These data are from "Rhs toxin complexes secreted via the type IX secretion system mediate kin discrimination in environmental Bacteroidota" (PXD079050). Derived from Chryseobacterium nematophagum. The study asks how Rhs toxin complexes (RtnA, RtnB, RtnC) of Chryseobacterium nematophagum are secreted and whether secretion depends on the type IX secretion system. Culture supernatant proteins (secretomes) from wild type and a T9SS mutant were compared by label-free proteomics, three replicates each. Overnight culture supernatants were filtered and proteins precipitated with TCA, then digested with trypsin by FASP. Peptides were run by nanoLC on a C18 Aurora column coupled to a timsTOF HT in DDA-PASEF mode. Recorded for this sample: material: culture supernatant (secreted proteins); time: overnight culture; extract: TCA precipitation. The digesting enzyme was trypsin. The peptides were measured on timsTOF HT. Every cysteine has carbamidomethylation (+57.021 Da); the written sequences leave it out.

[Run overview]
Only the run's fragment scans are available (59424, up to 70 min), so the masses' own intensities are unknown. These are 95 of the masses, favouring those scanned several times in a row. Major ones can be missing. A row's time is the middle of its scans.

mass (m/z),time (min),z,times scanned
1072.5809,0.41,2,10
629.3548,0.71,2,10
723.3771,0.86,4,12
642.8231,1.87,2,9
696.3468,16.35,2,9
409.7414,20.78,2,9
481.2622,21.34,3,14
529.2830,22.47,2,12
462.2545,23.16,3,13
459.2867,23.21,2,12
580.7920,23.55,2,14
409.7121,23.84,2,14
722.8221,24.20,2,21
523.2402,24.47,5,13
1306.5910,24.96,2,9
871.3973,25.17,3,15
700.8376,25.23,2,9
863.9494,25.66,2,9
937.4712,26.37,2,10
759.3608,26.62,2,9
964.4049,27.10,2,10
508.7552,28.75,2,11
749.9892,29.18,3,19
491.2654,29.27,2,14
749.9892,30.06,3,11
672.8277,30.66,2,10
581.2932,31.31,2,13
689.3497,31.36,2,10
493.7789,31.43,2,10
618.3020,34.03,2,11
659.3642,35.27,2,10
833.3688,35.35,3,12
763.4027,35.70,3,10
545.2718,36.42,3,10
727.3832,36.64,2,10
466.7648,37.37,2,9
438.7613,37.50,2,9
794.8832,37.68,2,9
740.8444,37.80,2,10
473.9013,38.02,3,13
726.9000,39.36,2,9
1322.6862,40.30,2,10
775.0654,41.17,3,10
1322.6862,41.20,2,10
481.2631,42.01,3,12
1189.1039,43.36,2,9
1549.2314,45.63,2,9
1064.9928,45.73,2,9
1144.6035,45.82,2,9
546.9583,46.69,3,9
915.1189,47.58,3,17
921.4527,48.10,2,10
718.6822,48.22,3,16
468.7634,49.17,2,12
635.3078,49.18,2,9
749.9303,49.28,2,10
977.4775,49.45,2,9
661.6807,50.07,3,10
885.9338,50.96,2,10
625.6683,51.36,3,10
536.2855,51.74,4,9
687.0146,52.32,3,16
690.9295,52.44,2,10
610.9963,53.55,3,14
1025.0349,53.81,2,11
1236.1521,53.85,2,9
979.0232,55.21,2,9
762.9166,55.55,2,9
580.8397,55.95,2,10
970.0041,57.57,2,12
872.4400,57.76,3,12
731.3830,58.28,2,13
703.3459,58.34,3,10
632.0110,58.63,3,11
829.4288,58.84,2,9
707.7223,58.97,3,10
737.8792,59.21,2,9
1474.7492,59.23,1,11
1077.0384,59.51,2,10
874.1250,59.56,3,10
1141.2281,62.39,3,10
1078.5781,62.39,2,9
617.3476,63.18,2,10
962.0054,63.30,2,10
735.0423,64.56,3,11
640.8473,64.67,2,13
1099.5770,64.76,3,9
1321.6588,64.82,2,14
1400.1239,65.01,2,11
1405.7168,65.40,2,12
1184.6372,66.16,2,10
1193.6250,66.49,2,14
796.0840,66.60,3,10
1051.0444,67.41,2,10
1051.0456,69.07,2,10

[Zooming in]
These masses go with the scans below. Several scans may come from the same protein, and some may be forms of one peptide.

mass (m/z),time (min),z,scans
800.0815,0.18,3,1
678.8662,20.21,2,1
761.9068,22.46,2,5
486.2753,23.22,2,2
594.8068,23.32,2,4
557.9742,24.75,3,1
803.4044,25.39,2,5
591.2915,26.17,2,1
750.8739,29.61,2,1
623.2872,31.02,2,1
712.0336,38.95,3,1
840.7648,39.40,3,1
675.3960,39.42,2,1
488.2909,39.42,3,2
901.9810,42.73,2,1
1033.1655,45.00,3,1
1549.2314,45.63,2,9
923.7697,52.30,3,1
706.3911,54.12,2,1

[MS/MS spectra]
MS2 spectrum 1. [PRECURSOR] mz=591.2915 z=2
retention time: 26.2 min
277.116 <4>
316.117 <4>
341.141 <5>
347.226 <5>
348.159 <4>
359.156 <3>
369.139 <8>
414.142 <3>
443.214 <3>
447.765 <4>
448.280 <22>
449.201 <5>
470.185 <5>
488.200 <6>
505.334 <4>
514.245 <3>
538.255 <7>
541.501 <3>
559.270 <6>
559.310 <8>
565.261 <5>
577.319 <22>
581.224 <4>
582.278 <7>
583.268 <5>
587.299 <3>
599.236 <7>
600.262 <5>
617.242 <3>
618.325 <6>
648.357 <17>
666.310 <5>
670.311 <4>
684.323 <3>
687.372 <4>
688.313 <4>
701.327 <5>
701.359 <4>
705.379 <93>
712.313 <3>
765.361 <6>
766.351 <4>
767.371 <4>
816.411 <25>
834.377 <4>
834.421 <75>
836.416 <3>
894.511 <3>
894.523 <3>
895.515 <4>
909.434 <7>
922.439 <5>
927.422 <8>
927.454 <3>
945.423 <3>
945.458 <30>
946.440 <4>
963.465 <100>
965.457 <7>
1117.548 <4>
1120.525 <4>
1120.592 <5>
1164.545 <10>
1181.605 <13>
Suggested sequence: AFEEGAETLSK (confidence 0.99)
From: TraR/DksA family transcriptional regulator (D1631_04570, A0A3M7TCP6)
Ion assignments: 963.465 y9, 705.379 y7, 834.421 y8, 945.458 y9-H2O, 816.411 y8-H2O, 577.319 y5, 448.280 y4, 648.357 y6, 559.310 y5-H2O, 582.278 precursor-H2O++, 347.226 y3, 277.116 int. FE, 348.159 b3, 316.117 int. EEG, 687.372 y7-H2O, 946.440 y9-NH3, 359.156 int. GAET

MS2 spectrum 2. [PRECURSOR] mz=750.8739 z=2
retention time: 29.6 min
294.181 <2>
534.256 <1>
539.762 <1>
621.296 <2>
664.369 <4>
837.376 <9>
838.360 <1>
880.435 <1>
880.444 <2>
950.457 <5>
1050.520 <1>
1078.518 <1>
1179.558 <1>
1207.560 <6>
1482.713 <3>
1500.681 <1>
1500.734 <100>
Suggested sequence: VRYSDTDLQEFK (confidence 0.90)
From: TraR/DksA family transcriptional regulator (D1631_04570, A0A3M7TCP6)
Ion assignments: 1500.734 precursor, 837.376 b7, 1207.560 b10, 950.457 b8, 664.369 y5, 621.296 b5, 294.181 y2, 880.444 y7, 1078.518 b9, 1179.558 a10, 1050.520 a9, 534.256 y4-NH3, 539.762 b9++

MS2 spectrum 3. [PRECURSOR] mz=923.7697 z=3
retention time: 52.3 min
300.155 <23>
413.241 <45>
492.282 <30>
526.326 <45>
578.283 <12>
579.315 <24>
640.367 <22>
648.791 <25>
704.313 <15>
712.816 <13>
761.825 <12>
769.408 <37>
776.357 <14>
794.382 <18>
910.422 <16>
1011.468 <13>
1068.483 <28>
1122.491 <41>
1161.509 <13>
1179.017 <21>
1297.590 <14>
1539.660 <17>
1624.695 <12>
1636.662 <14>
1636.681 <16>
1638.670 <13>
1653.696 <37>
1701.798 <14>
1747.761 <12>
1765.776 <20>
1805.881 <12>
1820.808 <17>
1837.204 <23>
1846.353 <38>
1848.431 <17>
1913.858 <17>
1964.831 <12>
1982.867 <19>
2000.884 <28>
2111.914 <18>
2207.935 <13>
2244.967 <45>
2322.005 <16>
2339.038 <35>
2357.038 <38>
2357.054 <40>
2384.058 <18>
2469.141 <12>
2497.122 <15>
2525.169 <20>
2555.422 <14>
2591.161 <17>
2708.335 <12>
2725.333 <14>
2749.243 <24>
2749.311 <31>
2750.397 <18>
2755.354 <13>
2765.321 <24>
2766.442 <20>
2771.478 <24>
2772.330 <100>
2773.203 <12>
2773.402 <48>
Suggested sequence: DLALINESFINDQNNGTDDTSPTFK (confidence 0.99)
From: TraR/DksA family transcriptional regulator (D1631_04570, A0A3M7TCP6)
Ion assignments: 526.326 b5, 413.241 b4, 1122.491 y20++, 2357.054 y21, 769.408 b7, 1653.696 y15, 2339.038 y21-H2O, 492.282 y4, 1068.483 y10, 2000.884 y18, 648.791 y12++, 579.315 y5, 300.155 b3, 640.367 b6, 1179.017 y21++, 1982.867 y18-H2O, 2111.914 y19-H2O, 1913.858 y17, 1539.660 y14, 1636.681 y15-NH3, 910.422 y8, 704.313 y13-NH3++, 1701.798 b15, 712.816 y13++, 1011.468 y9, 761.825 y14-NH3++

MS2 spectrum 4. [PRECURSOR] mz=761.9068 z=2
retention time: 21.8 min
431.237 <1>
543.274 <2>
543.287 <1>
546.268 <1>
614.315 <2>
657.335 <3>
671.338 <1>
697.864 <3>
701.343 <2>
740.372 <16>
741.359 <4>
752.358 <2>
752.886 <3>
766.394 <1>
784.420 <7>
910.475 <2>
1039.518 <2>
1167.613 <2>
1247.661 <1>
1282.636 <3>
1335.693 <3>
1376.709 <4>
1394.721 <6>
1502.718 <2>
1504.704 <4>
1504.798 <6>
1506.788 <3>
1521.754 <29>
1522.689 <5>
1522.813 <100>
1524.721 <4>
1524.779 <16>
Suggested sequence: KTENIDKVYGVEK (confidence 0.90)
From: Polyprenyl synthetase family protein (D1631_14750, A0A3M7LCG0)
Ion assignments: 1522.813 precursor, 1394.721 y12, 1376.709 b12, 697.864 y12++, 701.343 b6, 1247.661 b11

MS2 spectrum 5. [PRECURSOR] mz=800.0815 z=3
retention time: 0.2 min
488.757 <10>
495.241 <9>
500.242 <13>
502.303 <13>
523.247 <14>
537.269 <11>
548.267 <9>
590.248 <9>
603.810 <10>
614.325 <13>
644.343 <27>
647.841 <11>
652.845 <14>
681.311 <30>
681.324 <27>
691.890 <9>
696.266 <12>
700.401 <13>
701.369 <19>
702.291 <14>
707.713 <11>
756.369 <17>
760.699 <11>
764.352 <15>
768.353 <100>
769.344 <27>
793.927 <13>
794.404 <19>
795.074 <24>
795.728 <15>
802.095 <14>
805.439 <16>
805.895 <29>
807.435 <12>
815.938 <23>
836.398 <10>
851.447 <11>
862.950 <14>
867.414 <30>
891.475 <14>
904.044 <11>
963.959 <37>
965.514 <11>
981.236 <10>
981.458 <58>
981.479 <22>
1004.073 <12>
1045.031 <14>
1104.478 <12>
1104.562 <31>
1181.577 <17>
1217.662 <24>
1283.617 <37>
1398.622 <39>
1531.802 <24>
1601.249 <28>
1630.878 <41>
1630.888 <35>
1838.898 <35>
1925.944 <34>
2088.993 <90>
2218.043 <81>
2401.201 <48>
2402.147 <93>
Suggested sequence: KIDTFTVNGQLSINVSGTGFDGK (confidence 0.90)
From: YegS/Rv2252/BmrU family lipid kinase (D1631_09120, A0A3M7TKH6)
Ion assignments: 768.353 y8, 981.458 y10, 1630.878 b15, 1104.562 b10, 867.414 y9, 644.343 b12-NH3++, 681.324 y7, 1531.802 b14, 1217.662 b11, 815.938 b15++, 794.404 precursor-NH3+++, 1181.577 y12, 805.439 b7, 523.247 y5, 652.845 b12++, 807.435 b15-NH3++, 647.841 y13++, 488.757 b9++

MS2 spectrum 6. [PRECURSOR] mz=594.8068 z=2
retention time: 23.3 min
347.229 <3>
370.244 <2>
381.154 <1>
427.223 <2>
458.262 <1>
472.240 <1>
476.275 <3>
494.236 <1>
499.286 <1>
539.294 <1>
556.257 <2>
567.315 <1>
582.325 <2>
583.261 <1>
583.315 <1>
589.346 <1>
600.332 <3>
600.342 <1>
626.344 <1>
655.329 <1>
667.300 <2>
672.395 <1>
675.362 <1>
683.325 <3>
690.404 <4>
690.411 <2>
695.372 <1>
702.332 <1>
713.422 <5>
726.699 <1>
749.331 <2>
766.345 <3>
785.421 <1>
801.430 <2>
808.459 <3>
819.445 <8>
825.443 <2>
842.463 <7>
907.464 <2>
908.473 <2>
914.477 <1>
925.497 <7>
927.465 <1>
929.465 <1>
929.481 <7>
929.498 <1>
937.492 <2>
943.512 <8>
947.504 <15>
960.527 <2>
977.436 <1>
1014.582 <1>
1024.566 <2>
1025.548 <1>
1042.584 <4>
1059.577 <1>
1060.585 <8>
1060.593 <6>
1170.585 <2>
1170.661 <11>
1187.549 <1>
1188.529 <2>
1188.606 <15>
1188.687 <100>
Suggested sequence: HNEIGQSYLK (confidence 0.90)
From: Polyprenyl synthetase family protein (D1631_14750, A0A3M7LCG0)
Ion assignments: 1188.606 precursor, 766.345 b7, 808.459 y7, 749.331 b7-NH3, 937.492 y8, 494.236 b4, 695.372 y6, 381.154 b3
Another precursor seems to contribute: KLQETIETVK (2+), giving 347.229 y3, 370.244 b3, 476.275 y4, 499.286 b4, 600.332 b5, 690.404 y6, 713.422 b6, 819.445 y7, 842.463 b7, 943.512 b8, 947.504 y8, 1042.584 b9, 1060.585 y9

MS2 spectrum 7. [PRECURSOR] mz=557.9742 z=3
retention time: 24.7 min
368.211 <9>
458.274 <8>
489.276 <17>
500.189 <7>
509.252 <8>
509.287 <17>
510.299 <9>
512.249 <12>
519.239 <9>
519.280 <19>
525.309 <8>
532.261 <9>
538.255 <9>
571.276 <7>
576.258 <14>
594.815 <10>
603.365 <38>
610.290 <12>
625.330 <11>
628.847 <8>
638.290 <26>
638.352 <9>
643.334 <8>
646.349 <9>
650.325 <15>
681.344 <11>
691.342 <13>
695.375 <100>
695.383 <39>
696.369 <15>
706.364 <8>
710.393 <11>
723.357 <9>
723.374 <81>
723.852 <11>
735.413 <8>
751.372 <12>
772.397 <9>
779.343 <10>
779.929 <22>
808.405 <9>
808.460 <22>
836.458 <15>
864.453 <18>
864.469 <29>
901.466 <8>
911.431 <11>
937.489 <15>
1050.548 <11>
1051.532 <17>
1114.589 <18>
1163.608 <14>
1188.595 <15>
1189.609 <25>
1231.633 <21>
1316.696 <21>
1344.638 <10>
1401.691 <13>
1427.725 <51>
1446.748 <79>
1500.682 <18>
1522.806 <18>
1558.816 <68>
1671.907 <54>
Relative to scan 6, this peptide measures about 483.30 Da heavier. Recurring here: scan 6's y6, y7 and y8. Moved by the same mass: scan 6's b3 to 864.453 (b7 here).
Suggested sequence: LIEKHNEIGQSYLK (confidence 0.99)
From: Polyprenyl synthetase family protein (D1631_14750, A0A3M7LCG0)
Ion assignments: 695.375 y6, 723.374 y12++, 1558.816 y13, 1671.907 precursor, 1427.725 y12-H2O, 603.365 b5-H2O, 808.460 y7, 779.929 y13++, 1231.633 b11-H2O, 1316.696 y11, 864.453 b7, 489.276 b8++, 1051.532 y9, 650.325 y11-NH3++, 836.458 precursor++, 937.489 y8, 1188.595 y10, 625.330 b11++, 594.815 y10++, 510.299 y4, 638.352 y5, 368.211 b6++, 735.413 b6

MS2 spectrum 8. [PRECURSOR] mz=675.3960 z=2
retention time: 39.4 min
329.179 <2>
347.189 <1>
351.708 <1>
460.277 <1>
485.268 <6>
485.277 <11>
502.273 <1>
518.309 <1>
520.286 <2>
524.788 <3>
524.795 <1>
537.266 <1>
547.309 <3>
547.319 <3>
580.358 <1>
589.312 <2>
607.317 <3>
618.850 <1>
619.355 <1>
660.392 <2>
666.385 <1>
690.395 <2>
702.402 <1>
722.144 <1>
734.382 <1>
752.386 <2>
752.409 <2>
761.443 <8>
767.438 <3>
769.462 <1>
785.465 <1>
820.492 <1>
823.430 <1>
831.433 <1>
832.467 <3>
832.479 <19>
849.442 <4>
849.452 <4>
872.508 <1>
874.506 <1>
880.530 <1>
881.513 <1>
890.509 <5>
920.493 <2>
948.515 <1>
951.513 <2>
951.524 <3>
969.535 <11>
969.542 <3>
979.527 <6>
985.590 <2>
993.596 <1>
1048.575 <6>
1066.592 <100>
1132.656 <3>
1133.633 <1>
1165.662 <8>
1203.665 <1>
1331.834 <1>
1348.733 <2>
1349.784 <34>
Suggested sequence: LAVPHATLSIEAK (confidence 0.99)
From: TraR/DksA family transcriptional regulator (D1631_04570, A0A3M7TCP6)
Ion assignments: 1066.592 y10, 1349.784 precursor, 832.479 y8, 969.535 y9, 1165.662 y11, 761.443 y7, 485.268 y9++, 1048.575 y10-H2O, 890.509 b9, 607.317 int. PHATLS, 951.524 y9-H2O, 547.309 y5, 660.392 y6, 690.395 b7, 329.179 y3-H2O, 520.286 int. PHATL, 985.590 b10-H2O, 1203.665 b12, 619.355 y12++ isotope, 460.277 y4, 518.309 b5, 524.795 y10-H2O++, 618.850 y12++, 347.189 y3, 666.385 precursor-H2O++, 872.508 b9-H2O, 785.465 b8-H2O

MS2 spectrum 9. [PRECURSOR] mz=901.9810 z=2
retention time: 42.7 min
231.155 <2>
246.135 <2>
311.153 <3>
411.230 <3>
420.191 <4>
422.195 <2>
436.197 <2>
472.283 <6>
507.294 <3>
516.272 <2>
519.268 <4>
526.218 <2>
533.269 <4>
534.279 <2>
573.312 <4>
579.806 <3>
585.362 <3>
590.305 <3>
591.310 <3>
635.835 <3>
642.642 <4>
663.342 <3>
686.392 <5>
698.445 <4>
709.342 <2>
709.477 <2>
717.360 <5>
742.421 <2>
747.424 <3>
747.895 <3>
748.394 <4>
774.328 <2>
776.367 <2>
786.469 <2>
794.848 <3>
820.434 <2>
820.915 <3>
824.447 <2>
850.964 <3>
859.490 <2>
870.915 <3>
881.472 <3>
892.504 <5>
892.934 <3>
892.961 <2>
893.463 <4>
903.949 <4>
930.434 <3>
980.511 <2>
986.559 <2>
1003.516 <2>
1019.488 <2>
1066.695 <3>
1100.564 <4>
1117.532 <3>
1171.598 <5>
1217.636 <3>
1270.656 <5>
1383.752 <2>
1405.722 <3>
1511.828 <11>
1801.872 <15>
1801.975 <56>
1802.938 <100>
Suggested sequence: YQQIVADAIDKYTFK (confidence 0.99)
From: Polyprenyl synthetase family protein (D1631_14750, A0A3M7LCG0)
Ion assignments: 1802.938 precursor, 1511.828 y13, 1171.598 y10, 1270.656 y11, 686.392 y5, 1100.564 y9, 420.191 b3, 893.463 precursor-NH3++, 748.394 y13-NH3++ isotope, 533.269 b4, 747.895 y13-NH3++, 635.835 y11++, 1117.532 b10, 892.961 precursor-H2O++, 1383.752 y12, 820.434 y14++

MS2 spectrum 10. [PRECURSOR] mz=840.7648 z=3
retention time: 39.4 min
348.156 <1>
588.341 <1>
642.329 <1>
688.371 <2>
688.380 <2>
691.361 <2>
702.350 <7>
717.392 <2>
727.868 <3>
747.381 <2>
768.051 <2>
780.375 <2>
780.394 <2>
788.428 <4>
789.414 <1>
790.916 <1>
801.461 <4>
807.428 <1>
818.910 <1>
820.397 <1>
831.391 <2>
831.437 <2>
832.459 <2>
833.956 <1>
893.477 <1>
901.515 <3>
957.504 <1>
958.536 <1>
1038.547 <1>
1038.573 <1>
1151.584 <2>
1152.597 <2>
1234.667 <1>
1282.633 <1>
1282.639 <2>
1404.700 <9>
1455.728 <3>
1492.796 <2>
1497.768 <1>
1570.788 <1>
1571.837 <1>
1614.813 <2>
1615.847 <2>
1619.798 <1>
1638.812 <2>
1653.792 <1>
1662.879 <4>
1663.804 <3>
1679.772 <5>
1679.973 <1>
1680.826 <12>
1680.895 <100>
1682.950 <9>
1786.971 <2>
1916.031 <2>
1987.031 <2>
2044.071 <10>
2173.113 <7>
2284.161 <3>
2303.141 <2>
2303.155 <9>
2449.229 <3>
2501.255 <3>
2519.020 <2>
Against scan 1, this peptide measures about 1338.70 Da heavier. Shared peaks include scan 1's b3. Shifted by that mass: that scan's y4 to 1786.971 (y16 here), y7 to 2044.071 (y19 here), y8 to 2173.113 (y20 here).
Suggested sequence: AFEEGAETLSKEQ(+0.98)NAILAGRQEK (confidence 0.50); else AFEEGAETLSKEQN(+0.98)AILAGRQEK (confidence 0.25); else something else (confidence 0.25)
The site of the modification is ambiguous.
From: TraR/DksA family transcriptional regulator (D1631_04570, A0A3M7TCP6), if the peptide is right
Ion assignments for the leading candidate: 2044.071 y19, 2173.113 y20, 801.461 y7, 2284.161 y21-H2O, 2449.229 y22, 688.371 y6, 1786.971 y16, 1151.584 y21++, 348.156 b3

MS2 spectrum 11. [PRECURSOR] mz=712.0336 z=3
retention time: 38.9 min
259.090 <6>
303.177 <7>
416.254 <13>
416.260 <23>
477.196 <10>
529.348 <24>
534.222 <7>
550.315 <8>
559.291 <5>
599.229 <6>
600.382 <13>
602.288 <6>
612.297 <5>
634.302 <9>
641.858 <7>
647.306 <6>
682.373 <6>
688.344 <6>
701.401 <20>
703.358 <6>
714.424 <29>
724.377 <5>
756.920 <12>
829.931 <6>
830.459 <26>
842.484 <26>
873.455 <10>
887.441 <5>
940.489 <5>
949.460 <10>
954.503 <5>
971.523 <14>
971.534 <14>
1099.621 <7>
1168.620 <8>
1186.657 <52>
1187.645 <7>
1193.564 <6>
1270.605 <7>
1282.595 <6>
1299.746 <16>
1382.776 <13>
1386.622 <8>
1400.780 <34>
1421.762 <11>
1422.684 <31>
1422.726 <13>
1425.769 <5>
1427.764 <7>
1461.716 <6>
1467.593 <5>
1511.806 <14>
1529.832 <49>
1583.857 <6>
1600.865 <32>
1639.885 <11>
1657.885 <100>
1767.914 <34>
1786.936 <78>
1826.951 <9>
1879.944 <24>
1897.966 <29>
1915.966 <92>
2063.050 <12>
Compared with scan 1, this peptide measures about 952.51 Da heavier. Moved by the same mass: scan 1's y3 to 1299.746 (y12 here), y4 to 1400.780 (y13 here), y5 to 1529.832 (y14 here), y6 to 1600.865 (y15 here), y7 to 1657.885 (y16 here).
Suggested sequence: AFEEGAETLSKEQNAILAGR (confidence 0.99)
From: TraR/DksA family transcriptional regulator (D1631_04570, A0A3M7TCP6)
Ion assignments: 1657.885 y16, 1915.966 y18, 1786.936 y17, 1186.657 y11, 1529.832 y14, 1400.780 y13, 1600.865 y15, 1897.966 y18-H2O, 714.424 y7, 842.484 y8, 529.348 y5, 416.260 y4, 1299.746 y12, 971.523 y9, 1511.806 y14-H2O, 600.382 y6, 1382.776 y13-H2O, 2063.050 y19, 1639.885 y16-H2O, 477.196 b4, 550.315 y10++, 1099.621 y10, 303.177 y3, 534.222 b5, 641.858 y12-NH3++, 259.090 int. EE, 1583.857 y15-NH3, 954.503 y9-NH3

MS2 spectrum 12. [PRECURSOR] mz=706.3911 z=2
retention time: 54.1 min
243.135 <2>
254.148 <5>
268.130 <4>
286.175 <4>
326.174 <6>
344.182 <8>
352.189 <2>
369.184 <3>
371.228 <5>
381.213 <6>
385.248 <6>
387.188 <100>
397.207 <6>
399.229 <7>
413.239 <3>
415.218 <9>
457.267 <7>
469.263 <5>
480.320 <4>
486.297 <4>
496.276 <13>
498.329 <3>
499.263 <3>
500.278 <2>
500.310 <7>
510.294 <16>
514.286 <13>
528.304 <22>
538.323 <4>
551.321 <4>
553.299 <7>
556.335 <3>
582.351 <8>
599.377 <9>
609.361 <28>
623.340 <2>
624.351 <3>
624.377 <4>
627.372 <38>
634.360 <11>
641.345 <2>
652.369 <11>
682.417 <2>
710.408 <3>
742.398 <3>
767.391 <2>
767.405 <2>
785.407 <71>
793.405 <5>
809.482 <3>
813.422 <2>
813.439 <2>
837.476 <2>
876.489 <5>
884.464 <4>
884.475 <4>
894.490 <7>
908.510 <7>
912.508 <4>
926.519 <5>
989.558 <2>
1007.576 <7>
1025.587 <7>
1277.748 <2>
Suggested sequence: unassigned

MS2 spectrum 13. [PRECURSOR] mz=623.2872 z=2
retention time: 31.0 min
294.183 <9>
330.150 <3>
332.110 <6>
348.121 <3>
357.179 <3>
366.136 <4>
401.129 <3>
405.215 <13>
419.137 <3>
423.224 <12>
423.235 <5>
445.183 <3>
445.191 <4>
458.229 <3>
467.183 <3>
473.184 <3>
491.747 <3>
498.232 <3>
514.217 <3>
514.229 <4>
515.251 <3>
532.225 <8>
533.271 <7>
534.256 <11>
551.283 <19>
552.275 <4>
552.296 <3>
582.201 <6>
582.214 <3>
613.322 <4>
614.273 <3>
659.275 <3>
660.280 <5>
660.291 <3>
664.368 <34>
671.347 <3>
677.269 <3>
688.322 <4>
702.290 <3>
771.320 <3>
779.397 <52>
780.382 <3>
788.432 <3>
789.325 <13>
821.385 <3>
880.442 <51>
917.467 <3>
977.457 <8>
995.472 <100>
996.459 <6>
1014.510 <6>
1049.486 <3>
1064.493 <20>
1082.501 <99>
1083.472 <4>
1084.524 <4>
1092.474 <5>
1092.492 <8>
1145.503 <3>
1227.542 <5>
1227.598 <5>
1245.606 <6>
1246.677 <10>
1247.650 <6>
Against scan 2, this peptide measures about 255.17 Da lighter. Shared peaks include that scan's y2, y5 and y7. Moved by the same mass: scan 2's b7 to 582.201 (b5 here).
Suggested sequence: YSDTDLQEFK (confidence 0.99)
From: TraR/DksA family transcriptional regulator (D1631_04570, A0A3M7TCP6)
Ion assignments: 995.472 y8, 1082.501 y9, 779.397 y6, 880.442 y7, 664.368 y5, 1064.493 y9-H2O, 551.283 y4, 405.215 y3-H2O, 423.224 y3, 534.256 y4-NH3, 294.183 y2, 977.457 y8-H2O, 533.271 y4-H2O, 332.110 int. DTD, 582.201 b5, 445.191 int. DTDL, 467.183 b4, 348.121 b3-H2O, 498.232 y8++, 357.179 int. DLQ, 614.273 precursor-H2O++, 458.229 int. TDLQ

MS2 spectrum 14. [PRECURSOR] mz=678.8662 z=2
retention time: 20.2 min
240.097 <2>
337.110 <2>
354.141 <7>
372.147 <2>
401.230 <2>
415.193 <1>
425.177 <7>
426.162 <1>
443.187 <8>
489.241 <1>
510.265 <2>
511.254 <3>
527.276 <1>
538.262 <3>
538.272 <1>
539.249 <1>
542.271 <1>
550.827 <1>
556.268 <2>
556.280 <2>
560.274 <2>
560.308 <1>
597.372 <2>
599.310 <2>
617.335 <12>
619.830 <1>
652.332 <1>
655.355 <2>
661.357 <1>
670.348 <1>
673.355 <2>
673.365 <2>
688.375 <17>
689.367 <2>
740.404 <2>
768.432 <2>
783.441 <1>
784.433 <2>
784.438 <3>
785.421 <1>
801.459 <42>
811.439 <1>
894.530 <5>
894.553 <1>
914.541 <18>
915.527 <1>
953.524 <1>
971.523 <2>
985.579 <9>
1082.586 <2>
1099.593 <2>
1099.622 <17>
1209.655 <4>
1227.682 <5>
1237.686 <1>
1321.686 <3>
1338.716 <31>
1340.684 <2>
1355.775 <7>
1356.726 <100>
Suggested sequence: EQNAILAGRQEK (confidence 0.99)
From: TraR/DksA family transcriptional regulator (D1631_04570, A0A3M7TCP6)
Ion assignments: 1356.726 precursor, 801.459 y7, 914.541 y8, 688.375 y6, 1099.622 y10, 617.335 y5, 985.579 y9, 443.187 b4, 354.141 b3-H2O, 425.177 b4-H2O, 1227.682 y11, 1209.655 y11-H2O, 538.262 b5-H2O, 372.147 b3, 556.268 b5, 1082.586 y10-NH3, 401.230 y7++, 240.097 b2-H2O, 784.433 y7-NH3, 740.404 b7, 426.162 b4-NH3, 415.193 a4, 670.348 precursor-NH3++, 560.308 y4, 652.332 b6-NH3, 783.441 y7-H2O, 953.524 b9, 539.249 b5-NH3

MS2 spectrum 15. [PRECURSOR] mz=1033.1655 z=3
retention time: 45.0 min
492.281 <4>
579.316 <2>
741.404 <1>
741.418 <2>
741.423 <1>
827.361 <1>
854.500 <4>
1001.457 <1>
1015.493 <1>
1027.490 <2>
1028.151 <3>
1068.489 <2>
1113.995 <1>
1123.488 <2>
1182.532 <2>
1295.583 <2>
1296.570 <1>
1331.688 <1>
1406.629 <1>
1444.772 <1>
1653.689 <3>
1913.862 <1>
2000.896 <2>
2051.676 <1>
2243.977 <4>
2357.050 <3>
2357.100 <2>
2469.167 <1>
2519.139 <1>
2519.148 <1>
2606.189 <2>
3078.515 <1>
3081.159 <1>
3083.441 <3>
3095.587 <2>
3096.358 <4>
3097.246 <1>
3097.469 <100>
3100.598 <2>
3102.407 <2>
Against scan 3, this peptide measures about 328.19 Da heavier. Recurring here: scan 3's y4, y5, y10, y15, y17, y18 and y21. Shifted by that mass: that scan's b4 to 741.418 (b7 here), b5 to 854.500 (b8 here).
Suggested sequence: AEKDLALINESFINDQNNGTDDTSPTFK (confidence 0.90)
From: TraR/DksA family transcriptional regulator (D1631_04570, A0A3M7TCP6)
Ion assignments: 3097.469 precursor, 854.500 b8, 492.281 y4, 2243.977 y20, 2357.050 y21, 1653.689 y15, 1068.489 y10, 1027.490 precursor-NH3+++, 2606.189 b24, 2000.896 y18, 741.418 b7, 1182.532 y11, 579.316 y5, 1444.772 b13, 827.361 y15++, 1015.493 b18++, 2519.148 b23, 1406.629 y13-H2O, 1913.862 y17, 1331.688 b12, 1296.570 y12

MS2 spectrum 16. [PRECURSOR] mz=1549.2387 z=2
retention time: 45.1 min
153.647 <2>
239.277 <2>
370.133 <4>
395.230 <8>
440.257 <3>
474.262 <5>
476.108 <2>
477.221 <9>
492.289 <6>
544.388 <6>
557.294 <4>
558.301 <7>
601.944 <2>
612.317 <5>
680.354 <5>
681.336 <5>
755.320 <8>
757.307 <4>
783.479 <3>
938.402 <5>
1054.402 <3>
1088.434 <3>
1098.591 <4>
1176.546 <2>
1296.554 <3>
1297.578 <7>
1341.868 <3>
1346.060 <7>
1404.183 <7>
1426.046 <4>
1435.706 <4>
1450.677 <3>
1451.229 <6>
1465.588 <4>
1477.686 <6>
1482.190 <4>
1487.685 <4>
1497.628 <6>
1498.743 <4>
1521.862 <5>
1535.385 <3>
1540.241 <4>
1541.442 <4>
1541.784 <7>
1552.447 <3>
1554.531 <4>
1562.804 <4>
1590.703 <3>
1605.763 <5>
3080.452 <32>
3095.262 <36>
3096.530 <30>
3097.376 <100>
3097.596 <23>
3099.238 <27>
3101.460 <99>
Suggested sequence: AEKDLALINESFINDQNNGTDDTSPTFK (confidence 0.60); else something else (confidence 0.40)
From: TraR/DksA family transcriptional regulator (D1631_04570, A0A3M7TCP6), if the peptide is right
Ion assignments: 395.230 y3, 1541.784 b14-NH3, 492.289 y4, 680.354 y6, 474.262 y4-H2O, 1540.241 precursor-H2O++, 557.294 b5, 1296.554 y12

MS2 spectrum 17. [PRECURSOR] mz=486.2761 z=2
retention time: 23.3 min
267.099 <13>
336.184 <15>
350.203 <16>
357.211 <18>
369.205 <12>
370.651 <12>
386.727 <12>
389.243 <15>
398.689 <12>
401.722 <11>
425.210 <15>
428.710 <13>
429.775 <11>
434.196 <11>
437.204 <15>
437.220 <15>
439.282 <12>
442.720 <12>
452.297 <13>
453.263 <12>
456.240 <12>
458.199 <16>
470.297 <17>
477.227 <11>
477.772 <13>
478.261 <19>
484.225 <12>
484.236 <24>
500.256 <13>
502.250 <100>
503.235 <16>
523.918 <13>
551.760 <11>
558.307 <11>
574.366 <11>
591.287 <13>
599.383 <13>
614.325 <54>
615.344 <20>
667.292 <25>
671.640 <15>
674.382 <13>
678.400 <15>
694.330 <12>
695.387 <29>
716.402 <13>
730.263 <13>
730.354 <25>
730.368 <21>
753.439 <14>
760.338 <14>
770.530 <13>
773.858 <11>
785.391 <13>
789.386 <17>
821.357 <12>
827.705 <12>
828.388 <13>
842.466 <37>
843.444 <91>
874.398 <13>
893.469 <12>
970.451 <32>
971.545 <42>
Suggested sequence: KIDIPEEK (confidence 0.95)
From: Polyprenyl synthetase family protein (D1631_14750, A0A3M7LCG0)
Ion assignments: 502.250 y4, 843.444 y7, 971.545 precursor, 484.236 y4-H2O, 730.368 y6, 615.344 y5, 357.211 b3, 470.297 b4, 453.263 b4-NH3

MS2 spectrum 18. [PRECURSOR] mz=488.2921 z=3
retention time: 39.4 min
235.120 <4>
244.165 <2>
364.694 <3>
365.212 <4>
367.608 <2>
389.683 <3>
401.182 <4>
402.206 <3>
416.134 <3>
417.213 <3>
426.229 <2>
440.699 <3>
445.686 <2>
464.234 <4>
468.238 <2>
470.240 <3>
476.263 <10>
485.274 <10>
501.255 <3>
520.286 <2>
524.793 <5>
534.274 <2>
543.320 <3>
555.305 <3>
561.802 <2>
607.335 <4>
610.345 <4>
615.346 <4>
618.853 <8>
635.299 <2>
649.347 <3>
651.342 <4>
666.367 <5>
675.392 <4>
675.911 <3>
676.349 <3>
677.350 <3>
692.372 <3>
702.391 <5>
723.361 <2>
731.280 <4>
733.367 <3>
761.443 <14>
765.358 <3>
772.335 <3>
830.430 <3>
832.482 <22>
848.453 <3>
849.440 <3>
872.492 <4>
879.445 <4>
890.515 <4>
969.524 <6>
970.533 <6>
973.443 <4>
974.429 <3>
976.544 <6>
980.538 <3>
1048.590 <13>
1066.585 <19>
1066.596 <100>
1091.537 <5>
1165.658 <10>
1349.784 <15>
Against scan 8, this peptide measures about 113.08 Da heavier. Recurring here: scan 8's y7, y8, y9, y9++, y10, y11 and y12++.
Suggested sequence: LLAVPHATLSIEAK (confidence 0.98)
From: TraR/DksA family transcriptional regulator (D1631_04570, A0A3M7TCP6)
Ion assignments: 832.482 y8, 1066.585 y10, 1349.784 y13, 761.443 y7, 1048.590 y10-H2O, 476.263 y9-H2O++, 1165.658 y11, 485.274 y9++, 618.853 y12++, 970.533 y9 isotope, 969.524 y9, 524.793 y10-H2O++, 675.392 y13++, 610.345 y12-NH3++, 520.286 int. PHATL

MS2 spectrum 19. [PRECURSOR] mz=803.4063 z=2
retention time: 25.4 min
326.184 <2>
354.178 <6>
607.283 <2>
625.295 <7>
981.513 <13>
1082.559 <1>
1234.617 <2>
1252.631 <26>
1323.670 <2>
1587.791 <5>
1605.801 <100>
Suggested sequence: unknown

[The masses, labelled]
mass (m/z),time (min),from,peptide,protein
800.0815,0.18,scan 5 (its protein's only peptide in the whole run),KIDTFTVNGQLSINVSGTGFDGK,YegS/Rv2252/BmrU family lipid kinase (A0A3M7TKH6) (rests on one peptide)
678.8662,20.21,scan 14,EQNAILAGRQEK,TraR/DksA family transcriptional regulator (A0A3M7TCP6)
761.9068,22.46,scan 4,KTENIDKVYGVEK,Polyprenyl synthetase family protein (A0A3M7LCG0)
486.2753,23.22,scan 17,KIDIPEEK,Polyprenyl synthetase family protein (A0A3M7LCG0)
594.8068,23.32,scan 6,HNEIGQSYLK,Polyprenyl synthetase family protein (A0A3M7LCG0)
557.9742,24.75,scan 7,LIEKHNEIGQSYLK,Polyprenyl synthetase family protein (A0A3M7LCG0)
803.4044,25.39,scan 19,unknown,-
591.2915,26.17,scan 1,AFEEGAETLSK,TraR/DksA family transcriptional regulator (A0A3M7TCP6)
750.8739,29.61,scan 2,VRYSDTDLQEFK,TraR/DksA family transcriptional regulator (A0A3M7TCP6)
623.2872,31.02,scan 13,YSDTDLQEFK,TraR/DksA family transcriptional regulator (A0A3M7TCP6)
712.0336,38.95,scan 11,AFEEGAETLSKEQNAILAGR,TraR/DksA family transcriptional regulator (A0A3M7TCP6)
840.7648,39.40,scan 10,AFEEGAETLSKEQ(+0.98)NAILAGRQEK (uncertain),"TraR/DksA family transcriptional regulator (A0A3M7TCP6), if the peptide is right"
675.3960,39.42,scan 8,LAVPHATLSIEAK,TraR/DksA family transcriptional regulator (A0A3M7TCP6)
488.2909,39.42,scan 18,LLAVPHATLSIEAK,TraR/DksA family transcriptional regulator (A0A3M7TCP6)
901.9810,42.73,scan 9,YQQIVADAIDKYTFK,Polyprenyl synthetase family protein (A0A3M7LCG0)
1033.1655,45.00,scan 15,AEKDLALINESFINDQNNGTDDTSPTFK,TraR/DksA family transcriptional regulator (A0A3M7TCP6)
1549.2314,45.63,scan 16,AEKDLALINESFINDQNNGTDDTSPTFK (uncertain),"TraR/DksA family transcriptional regulator (A0A3M7TCP6), if the peptide is right"
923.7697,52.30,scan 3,DLALINESFINDQNNGTDDTSPTFK,TraR/DksA family transcriptional regulator (A0A3M7TCP6)
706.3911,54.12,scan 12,unknown,-

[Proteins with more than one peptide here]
- Scans 1, 2, 3, 8, 11, 13, 14, 15 and 18: 9 peptides of TraR/DksA family transcriptional regulator (D1631_04570, A0A3M7TCP6). These scans cover residues 6-17, 27-77 and 109-122 of its 126 residues. Scans 10 and 16 may belong here too.
- Scans 4, 6, 7, 9 and 17: 5 peptides of Polyprenyl synthetase family protein (D1631_14750, A0A3M7LCG0). These scans cover residues 7-21, 260-272 and 286-307 of its 323 residues.